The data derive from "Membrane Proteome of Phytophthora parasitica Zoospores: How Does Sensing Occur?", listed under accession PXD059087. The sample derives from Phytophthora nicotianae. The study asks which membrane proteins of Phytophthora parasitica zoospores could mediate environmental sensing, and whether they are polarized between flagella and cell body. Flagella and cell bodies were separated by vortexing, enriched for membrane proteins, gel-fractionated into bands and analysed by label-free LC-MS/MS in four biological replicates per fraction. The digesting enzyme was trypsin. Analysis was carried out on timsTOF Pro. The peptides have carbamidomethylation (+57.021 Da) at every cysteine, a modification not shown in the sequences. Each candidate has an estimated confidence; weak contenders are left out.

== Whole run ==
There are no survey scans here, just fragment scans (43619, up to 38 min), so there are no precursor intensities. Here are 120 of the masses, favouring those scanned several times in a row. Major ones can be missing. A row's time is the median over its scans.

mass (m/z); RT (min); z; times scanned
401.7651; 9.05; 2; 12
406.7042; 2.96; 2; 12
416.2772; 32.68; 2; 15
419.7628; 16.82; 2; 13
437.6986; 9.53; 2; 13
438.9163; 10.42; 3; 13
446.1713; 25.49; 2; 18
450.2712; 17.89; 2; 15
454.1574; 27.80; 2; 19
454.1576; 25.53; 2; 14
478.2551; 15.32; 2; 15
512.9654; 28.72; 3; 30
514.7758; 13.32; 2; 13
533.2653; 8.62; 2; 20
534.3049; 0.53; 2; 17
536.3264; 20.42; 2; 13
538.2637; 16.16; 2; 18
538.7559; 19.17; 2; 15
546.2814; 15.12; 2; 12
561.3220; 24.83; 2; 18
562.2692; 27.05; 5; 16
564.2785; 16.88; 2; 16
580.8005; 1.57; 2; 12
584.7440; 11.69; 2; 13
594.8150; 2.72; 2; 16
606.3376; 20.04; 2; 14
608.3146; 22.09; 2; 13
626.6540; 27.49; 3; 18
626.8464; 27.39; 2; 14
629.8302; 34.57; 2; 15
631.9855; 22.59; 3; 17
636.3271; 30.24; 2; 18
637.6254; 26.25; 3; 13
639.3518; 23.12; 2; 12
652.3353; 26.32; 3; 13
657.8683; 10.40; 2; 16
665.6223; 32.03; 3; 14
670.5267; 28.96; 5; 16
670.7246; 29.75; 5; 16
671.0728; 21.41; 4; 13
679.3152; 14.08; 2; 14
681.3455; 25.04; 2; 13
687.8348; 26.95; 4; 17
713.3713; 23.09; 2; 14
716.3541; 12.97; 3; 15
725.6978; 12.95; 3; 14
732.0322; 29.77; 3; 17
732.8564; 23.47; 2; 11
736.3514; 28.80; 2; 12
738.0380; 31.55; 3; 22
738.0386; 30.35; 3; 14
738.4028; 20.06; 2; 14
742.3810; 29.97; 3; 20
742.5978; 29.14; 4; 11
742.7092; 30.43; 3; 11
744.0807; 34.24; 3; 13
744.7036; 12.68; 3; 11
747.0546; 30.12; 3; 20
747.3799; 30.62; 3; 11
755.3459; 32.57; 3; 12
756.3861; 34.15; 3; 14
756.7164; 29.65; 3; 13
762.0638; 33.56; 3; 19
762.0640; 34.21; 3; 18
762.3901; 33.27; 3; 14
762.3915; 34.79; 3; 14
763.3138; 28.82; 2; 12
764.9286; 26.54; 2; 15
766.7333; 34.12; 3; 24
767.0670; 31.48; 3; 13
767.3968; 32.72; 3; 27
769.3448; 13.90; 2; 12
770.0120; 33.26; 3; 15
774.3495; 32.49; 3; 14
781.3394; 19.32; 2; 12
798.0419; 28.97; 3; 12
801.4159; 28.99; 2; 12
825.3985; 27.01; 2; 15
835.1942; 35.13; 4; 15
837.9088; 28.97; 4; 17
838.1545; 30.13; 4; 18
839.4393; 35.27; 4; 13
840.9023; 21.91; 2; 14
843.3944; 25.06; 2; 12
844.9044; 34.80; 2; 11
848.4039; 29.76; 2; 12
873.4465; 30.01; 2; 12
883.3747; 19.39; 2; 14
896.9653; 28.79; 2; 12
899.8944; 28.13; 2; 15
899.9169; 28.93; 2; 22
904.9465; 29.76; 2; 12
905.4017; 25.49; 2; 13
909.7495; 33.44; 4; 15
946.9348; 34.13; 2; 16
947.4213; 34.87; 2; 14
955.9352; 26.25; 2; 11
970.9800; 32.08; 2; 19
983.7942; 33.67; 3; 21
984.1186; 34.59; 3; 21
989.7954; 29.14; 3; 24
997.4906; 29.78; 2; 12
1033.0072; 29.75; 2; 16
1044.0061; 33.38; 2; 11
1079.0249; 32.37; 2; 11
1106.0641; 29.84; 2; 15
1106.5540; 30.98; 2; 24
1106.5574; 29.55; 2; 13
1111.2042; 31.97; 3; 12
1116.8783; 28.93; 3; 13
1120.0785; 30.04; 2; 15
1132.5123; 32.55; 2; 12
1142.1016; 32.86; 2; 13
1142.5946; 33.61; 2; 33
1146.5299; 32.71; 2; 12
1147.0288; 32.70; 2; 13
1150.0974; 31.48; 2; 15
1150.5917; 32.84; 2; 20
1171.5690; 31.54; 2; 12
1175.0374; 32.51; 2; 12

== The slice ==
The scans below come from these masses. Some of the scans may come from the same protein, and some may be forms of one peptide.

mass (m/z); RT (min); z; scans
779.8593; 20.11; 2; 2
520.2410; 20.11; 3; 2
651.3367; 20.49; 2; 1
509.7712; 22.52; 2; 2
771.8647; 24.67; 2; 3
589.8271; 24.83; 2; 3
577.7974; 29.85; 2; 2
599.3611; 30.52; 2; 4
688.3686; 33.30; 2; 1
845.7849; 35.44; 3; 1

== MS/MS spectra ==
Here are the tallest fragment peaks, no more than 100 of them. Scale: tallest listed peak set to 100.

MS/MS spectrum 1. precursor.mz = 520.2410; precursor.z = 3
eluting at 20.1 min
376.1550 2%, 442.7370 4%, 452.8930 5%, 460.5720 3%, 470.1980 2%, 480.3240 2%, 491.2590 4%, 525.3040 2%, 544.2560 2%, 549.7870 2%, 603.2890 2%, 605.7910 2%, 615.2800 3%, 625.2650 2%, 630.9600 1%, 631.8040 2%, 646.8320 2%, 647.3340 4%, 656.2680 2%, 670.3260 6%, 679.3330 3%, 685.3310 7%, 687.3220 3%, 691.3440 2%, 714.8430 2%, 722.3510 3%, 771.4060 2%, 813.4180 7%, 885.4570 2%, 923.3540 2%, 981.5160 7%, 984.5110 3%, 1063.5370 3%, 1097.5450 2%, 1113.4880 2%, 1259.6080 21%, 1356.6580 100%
Interpreted peaks: 685.3310: y5; 813.4180: y6 +K; 442.7370: y7++ +A; 981.5160: y8 +P; 491.2590: y8++; 1259.6080: y10 +YD; 1356.6580: y11 +P; 452.8930: y11+++; 722.3510: y12++ +S; 670.3260: y11-NH3++; 376.1550: PYD internal
Match: DSPYDPAKDYIM[Oxidation]K, very high

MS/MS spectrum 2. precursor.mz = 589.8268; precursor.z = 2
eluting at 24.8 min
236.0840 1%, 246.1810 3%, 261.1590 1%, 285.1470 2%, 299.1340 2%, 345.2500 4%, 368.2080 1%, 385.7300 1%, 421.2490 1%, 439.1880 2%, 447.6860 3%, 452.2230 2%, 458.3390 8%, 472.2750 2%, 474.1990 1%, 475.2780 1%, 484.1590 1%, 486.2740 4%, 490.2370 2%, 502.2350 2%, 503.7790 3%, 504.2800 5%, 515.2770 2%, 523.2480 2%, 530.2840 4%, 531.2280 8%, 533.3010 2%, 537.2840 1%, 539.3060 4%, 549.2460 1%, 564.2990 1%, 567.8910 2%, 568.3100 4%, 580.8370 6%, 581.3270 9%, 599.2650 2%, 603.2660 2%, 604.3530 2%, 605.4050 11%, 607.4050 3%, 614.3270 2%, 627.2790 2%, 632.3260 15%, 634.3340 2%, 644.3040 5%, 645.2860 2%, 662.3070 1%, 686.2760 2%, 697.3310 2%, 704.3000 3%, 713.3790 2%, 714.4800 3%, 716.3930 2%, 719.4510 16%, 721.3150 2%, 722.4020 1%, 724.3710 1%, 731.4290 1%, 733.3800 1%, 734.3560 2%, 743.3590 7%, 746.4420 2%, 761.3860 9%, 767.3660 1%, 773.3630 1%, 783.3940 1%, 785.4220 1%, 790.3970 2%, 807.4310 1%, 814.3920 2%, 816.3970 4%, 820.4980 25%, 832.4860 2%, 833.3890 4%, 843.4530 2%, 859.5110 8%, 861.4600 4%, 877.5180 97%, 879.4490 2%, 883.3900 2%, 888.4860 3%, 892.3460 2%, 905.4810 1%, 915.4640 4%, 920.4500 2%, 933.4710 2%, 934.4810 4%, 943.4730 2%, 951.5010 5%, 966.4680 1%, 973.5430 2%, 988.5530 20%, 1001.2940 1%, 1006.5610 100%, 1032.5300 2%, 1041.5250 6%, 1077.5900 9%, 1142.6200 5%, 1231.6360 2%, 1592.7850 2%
Interpreted peaks: 246.1810: y2 +VK; 345.2500: y3 +V; 458.3390: y4 +L; 605.4050: y5 +F; 719.4510: y6 +N; 820.4980: y7 +T; 877.5180: y8 +G; 1006.5610: y9 +E; 503.7790: y9++; 1077.5900: y10 +A; 539.3060: y10++; 721.3150: b7; 933.4710: b9 +LV; 1032.5300: b10 +V; 859.5110: y8-H2O; 988.5530: y9-H2O; 704.3000: b7-NH3; 816.3970: b8-H2O; 915.4640: b9-H2O; 905.4810: a9; 261.1590: FL internal
Match: TAEGTNFLVVK, very high

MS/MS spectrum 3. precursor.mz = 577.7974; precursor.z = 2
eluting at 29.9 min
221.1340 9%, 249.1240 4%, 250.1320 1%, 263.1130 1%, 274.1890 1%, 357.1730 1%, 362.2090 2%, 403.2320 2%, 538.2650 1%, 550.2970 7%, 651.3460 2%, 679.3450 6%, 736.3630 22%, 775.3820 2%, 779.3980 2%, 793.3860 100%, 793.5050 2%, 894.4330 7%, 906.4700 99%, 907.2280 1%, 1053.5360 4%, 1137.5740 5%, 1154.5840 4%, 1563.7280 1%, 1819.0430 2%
Interpreted peaks: 274.1890: y2 +VR; 403.2320: y3 +E; 550.2970: y4 +F; 679.3450: y5 +E; 736.3630: y6 +G; 793.3860: y7 +G; 906.4700: y8 +L; 1053.5360: y9 +F; 249.1240: b2 +TF; 362.2090: b3 +L; 775.3820: y7-H2O; 1154.5840: precursor
Match: TFLGGEFEVR, very high

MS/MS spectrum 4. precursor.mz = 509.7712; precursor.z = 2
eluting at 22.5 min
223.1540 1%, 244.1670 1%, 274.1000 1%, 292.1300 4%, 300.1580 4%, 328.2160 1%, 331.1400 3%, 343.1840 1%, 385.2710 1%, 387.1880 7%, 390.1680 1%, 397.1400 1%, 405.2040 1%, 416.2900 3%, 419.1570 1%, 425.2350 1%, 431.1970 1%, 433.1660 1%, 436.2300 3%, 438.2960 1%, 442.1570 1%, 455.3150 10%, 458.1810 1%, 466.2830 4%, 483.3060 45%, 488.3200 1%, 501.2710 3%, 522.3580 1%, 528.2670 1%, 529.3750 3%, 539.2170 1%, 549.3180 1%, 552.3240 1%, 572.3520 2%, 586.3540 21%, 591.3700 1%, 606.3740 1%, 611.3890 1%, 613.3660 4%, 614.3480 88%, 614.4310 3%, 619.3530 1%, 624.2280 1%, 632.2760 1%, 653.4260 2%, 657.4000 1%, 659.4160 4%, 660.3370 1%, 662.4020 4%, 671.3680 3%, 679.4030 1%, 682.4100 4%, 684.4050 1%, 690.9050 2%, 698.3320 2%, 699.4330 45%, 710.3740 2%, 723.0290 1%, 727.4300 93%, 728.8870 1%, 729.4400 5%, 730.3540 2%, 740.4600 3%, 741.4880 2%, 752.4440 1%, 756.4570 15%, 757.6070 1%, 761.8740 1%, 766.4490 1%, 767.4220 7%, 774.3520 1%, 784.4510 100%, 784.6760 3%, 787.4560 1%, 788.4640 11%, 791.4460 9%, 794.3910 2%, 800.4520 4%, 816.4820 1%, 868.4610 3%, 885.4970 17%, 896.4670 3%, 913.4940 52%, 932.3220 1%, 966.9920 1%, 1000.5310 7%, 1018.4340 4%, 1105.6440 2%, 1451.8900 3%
Interpreted peaks: 405.2040: y4; 483.3060: b4; 614.3480: b5 +M; 727.4300: b6 +L; 784.4510: b7 +G; 913.4940: b8 +E; 274.1000: y3-H2O; 387.1880: y4-H2O; 466.2830: b4-NH3; 766.4490: b7-H2O; 767.4220: b7-NH3; 896.4670: b8-NH3; 586.3540: a5; 699.4330: a6; 756.4570: a7; 885.4970: a8; 300.1580: LGE internal; 431.1970: MLGE internal
Match: RVNLMLGES, very high

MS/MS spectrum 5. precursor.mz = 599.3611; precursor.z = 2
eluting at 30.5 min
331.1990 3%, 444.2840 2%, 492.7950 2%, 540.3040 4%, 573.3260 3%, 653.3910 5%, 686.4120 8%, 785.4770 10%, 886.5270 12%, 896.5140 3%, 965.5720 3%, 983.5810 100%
Interpreted peaks: 331.1990: y3 +PSK; 444.2840: y4 +I; 573.3260: y5 +E; 686.4120: y6 +L; 785.4770: y7 +V; 886.5270: y8 +T; 983.5810: y9 +P; 965.5720: y9-H2O; 540.3040: PTVLE internal; 653.3910: PTVLEI internal
Match: TIPTVLEIPSK, very high

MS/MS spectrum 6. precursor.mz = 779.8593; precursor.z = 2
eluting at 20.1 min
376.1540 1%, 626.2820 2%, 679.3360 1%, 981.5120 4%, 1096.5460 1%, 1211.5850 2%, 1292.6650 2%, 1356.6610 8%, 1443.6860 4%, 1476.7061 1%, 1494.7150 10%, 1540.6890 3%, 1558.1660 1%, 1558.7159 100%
Interpreted peaks: 981.5120: y8; 1096.5460: y9 +D; 1356.6610: y11 +PY; 1443.6860: y12 +S; 1558.7159: precursor
Match: DSPYDPAKDYIM[Oxidation]K, high

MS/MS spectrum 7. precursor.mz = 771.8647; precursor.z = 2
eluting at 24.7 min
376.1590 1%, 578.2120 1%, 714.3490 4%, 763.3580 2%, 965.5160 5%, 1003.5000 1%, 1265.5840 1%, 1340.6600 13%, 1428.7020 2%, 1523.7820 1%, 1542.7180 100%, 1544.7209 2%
Against scan 1, this peptide measures about 15.99 Da lighter. Moved by the same mass, divided by the ion's charge: that scan's y8 to 965.5160, y11 to 1340.6600, y12++ to 714.3490.
Interpreted peaks: 965.5160: y8; 1340.6600: y11 +PYD; 714.3490: y12++ +S; 578.2120: b5; 1265.5840: b11; 763.3580: precursor-NH3++; 1542.7180: precursor
Match: DSPYDPAKDYIMK, high

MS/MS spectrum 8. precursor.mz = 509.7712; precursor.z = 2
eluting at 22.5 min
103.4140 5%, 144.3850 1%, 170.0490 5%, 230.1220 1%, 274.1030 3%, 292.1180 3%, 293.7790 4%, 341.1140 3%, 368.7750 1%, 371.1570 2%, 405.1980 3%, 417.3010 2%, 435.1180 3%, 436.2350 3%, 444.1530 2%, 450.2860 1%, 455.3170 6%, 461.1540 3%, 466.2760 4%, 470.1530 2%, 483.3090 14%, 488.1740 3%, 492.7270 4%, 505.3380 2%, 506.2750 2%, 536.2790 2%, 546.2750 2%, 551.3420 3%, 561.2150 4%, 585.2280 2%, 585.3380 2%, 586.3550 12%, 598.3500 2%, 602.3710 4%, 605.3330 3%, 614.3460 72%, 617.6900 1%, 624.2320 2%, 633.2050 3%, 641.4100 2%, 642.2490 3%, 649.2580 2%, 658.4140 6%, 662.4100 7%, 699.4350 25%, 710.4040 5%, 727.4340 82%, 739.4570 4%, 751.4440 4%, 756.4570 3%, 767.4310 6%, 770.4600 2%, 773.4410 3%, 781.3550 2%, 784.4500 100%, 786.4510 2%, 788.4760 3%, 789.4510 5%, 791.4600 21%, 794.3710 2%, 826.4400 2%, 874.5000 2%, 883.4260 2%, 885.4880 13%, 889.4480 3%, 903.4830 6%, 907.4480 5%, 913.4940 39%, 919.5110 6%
Same precursor as scan 4 and at about the same time. Shared peaks include that scan's b4, b5, b6, b7, b8 and y4.
Interpreted peaks: 292.1180: y3 +GES; 405.1980: y4 +L; 483.3090: b4; 614.3460: b5 +M; 727.4340: b6 +L; 784.4500: b7 +G; 913.4940: b8 +E; 274.1030: y3-H2O; 466.2760: b4-NH3; 710.4040: b6-NH3; 767.4310: b7-NH3; 586.3550: a5; 699.4350: a6; 756.4570: a7
Match: RVNLMLGES, very high

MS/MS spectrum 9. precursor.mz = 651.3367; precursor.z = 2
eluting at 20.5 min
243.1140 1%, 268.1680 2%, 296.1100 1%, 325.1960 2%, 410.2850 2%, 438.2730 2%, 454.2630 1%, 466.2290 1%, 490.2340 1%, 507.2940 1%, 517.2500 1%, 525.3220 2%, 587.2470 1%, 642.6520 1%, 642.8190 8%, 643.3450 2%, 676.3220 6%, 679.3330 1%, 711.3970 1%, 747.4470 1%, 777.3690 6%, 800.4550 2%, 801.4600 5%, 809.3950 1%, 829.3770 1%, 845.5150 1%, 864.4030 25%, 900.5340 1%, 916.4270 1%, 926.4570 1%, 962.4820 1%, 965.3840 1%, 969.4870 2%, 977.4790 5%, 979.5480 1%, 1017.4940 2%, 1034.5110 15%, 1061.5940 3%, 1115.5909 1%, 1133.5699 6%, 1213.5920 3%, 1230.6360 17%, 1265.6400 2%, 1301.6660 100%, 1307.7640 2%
Interpreted peaks: 490.2340: y4; 676.3220: y5 +W; 777.3690: y6 +T; 864.4030: y7 +S; 977.4790: y8 +L; 1034.5110: y9 +G; 1133.5699: y10 +V; 1230.6360: y11 +P; 268.1680: b3 +APV; 438.2730: b5 +GL; 1017.4940: y9-NH3; 1213.5920: y11-NH3; 507.2940: b6-H2O; 642.8190: precursor-NH3++; 1301.6660: precursor
Match: APVGLSTWNNSR, very high

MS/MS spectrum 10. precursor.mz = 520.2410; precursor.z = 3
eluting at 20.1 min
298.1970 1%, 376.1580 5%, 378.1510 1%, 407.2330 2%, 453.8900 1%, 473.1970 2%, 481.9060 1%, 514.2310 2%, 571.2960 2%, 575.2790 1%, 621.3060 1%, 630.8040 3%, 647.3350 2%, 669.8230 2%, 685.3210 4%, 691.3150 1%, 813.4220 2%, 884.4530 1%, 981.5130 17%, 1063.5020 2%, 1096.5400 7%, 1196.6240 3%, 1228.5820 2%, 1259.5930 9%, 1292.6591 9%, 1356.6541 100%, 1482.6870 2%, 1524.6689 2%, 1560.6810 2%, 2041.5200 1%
The same precursor as scan 1 and at about the same time. The peaks in common include that scan's y5, y6, y8, y10 and y11.
Interpreted peaks: 407.2330: y3 +IM[Oxidation]K; 685.3210: y5 +DY; 813.4220: y6 +K; 884.4530: y7 +A; 981.5130: y8 +P; 1096.5400: y9 +D; 1259.5930: y10 +Y; 1356.6541: y11 +P; 621.3060: y10-H2O++; 1292.6591: y11-CH4SO; 669.8230: y11-H2O++; 514.2310: precursor-H2O+++
Match: DSPYDPAKDYIM[Oxidation]K, very high

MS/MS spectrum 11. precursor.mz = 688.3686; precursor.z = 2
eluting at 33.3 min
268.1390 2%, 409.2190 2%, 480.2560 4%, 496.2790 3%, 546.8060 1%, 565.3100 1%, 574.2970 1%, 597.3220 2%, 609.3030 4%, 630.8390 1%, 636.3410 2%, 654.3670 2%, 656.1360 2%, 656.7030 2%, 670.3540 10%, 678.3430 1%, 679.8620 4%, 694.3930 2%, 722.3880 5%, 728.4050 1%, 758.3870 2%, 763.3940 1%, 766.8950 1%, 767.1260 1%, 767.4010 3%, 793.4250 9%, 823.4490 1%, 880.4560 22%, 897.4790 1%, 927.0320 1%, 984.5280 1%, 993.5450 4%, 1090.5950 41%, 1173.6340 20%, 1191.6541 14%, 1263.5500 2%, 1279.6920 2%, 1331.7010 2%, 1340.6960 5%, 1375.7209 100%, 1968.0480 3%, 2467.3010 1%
Interpreted peaks: 409.2190: y3 +SFR; 480.2560: y4 +A; 609.3030: y5 +E; 722.3880: y6 +I; 793.4250: y7 +A; 880.4560: y8 +S; 993.5450: y9 +I; 1090.5950: y10 +P; 1191.6541: y11 +T; 496.2790: b5; 1173.6340: y11-H2O; 630.8390: y12-H2O++; 636.3410: b7-H2O; 1375.7209: precursor
Match: PSTPISAIEASFR, very high

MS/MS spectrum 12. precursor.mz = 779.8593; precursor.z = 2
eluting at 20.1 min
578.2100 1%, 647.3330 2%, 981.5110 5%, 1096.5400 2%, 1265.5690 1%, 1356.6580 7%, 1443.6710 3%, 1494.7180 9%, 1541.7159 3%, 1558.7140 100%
The same precursor as scan 6 and at about the same time. The peaks in common include scan 6's y8, y9, y11 and y12.
Interpreted peaks: 981.5110: y8; 1096.5400: y9 +D; 1356.6580: y11 +PY; 1443.6710: y12 +S; 578.2100: b5; 1265.5690: b11; 1558.7140: precursor
Match: DSPYDPAKDYIM[Oxidation]K, high

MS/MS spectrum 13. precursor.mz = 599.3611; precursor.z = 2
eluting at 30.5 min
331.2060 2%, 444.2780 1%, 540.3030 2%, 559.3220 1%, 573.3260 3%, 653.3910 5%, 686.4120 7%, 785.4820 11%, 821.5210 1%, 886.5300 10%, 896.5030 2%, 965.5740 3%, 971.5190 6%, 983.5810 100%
Same precursor as scan 5 and at about the same time. Recurring here: that scan's y4, y5, y6, y7, y8 and y9.
Interpreted peaks: 444.2780: y4; 573.3260: y5 +E; 686.4120: y6 +L; 785.4820: y7 +V; 886.5300: y8 +T; 983.5810: y9 +P; 965.5740: y9-H2O; 540.3030: PTVLE internal; 653.3910: PTVLEI internal
Match: TIPTVLEIPSK, very high

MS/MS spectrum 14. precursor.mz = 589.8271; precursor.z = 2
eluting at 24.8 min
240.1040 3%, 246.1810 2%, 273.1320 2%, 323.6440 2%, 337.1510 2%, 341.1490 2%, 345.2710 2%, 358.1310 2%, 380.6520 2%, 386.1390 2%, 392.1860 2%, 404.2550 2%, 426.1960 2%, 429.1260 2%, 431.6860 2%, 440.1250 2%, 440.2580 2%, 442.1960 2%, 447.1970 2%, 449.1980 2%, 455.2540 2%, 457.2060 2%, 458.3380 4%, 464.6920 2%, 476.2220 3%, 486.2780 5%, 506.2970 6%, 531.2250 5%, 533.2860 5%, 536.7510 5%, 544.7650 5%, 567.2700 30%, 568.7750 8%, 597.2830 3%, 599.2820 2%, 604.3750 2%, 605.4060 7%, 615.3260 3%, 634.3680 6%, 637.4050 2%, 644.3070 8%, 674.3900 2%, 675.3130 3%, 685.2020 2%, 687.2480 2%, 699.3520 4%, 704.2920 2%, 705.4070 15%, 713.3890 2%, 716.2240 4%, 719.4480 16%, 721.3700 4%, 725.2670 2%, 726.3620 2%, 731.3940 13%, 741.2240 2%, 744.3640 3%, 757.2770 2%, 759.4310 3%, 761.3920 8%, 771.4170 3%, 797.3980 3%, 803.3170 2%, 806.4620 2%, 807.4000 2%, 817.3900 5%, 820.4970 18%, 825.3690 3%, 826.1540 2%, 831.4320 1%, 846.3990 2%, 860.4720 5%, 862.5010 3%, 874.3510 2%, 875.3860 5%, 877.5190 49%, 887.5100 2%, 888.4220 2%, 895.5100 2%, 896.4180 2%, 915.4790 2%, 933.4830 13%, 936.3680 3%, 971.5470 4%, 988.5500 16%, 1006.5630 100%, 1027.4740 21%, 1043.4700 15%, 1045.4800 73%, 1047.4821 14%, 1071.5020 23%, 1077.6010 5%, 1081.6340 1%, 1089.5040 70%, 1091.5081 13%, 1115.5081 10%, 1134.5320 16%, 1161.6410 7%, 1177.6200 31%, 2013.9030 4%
The same precursor as scan 2 and at about the same time. Recurring here: scan 2's y2, y4, y5, y6, y7, y8, y9 and y10.
Interpreted peaks: 246.1810: y2 +VK; 458.3380: y4 +LV; 605.4060: y5 +F; 719.4480: y6 +N; 820.4970: y7 +T; 877.5190: y8 +G; 1006.5630: y9 +E; 1077.6010: y10 +A; 988.5500: y9-H2O; 341.1490: b4-H2O; 442.1960: b5-H2O; 704.2920: b7-NH3
Match: TAEGTNFLVVK, very high

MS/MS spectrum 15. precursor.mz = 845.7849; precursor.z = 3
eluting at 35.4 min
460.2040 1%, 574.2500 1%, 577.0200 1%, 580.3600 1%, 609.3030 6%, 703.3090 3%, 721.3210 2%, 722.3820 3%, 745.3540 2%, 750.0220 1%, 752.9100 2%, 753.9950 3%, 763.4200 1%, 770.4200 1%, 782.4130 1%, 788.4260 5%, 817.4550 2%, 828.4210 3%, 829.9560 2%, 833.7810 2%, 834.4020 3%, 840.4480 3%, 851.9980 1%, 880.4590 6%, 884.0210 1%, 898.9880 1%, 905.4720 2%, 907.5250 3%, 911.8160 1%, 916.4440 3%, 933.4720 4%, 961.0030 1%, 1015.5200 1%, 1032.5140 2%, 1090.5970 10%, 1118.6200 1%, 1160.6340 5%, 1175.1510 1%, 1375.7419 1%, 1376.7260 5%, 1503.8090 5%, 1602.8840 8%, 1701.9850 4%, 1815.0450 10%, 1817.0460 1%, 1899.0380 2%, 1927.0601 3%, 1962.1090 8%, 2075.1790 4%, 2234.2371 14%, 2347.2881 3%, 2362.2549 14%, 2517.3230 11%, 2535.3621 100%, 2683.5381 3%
Against scan 11, the neutral mass is about 1159.61 Da heavier. The peaks in common include that scan's y5, y6, y8 and y10.
Interpreted peaks: 609.3030: y5; 722.3820: y6 +I; 880.4590: y8 +SA; 1090.5970: y10 +PI; 1375.7419: y13 +PST; 1503.8090: y14 +K; 1602.8840: y15 +V; 1701.9850: y16 +V; 1815.0450: y17 +L; 1962.1090: y18 +F; 2234.2371: y21 +GTN; 788.4260: y22+++ +E; 460.2040: b5; 574.2500: b6 +N; 721.3210: b7 +F; 834.4020: b8 +L; 933.4720: b9 +V; 1160.6340: b11 +VK; 1927.0601: b19; 703.3090: b7-H2O; 916.4440: b9-NH3; 1015.5200: b10-NH3; 898.9880: b18-NH3++; 905.4720: a9; 2535.3621: precursor
Match: TAEGTNFLVVKPSTPISAIEASFR, very high

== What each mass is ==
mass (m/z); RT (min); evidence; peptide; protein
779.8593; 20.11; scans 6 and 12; DSPYDPAKDYIM[Oxidation]K; H-or Na-translocating F-type (W2I6Y1)
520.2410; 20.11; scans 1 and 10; DSPYDPAKDYIM[Oxidation]K; H-or Na-translocating F-type (W2I6Y1)
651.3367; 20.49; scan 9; APVGLSTWNNSR; Uncharacterized protein (W2GE25)
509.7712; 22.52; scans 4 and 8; RVNLMLGES; H-or Na-translocating F-type (W2I6Y1)
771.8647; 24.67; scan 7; DSPYDPAKDYIMK; H-or Na-translocating F-type (W2I6Y1)
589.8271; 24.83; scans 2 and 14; TAEGTNFLVVK; H-or Na-translocating F-type (W2I6Y1)
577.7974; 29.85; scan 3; TFLGGEFEVR; Uncharacterized protein (W2GE25)
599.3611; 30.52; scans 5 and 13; TIPTVLEIPSK; H-or Na-translocating F-type (W2I6Y1)
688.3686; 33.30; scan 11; PSTPISAIEASFR; H-or Na-translocating F-type (W2I6Y1)
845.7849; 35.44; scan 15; TAEGTNFLVVKPSTPISAIEASFR; H-or Na-translocating F-type (W2I6Y1)

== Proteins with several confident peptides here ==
- Scans 1, 2, 4, 5, 6, 7, 8, 10, 11, 12, 13, 14 and 15: 6 peptides of H-or Na-translocating F-type (AM587_10016135, W2I6Y1). These scans cover residues 29-52 and 83-115 of its 115 residues.
- Scans 3 and 9: 2 peptides of Uncharacterized protein (AM587_10010217, W2GE25). These scans cover residues 15-24 and 130-141 of its 192 residues.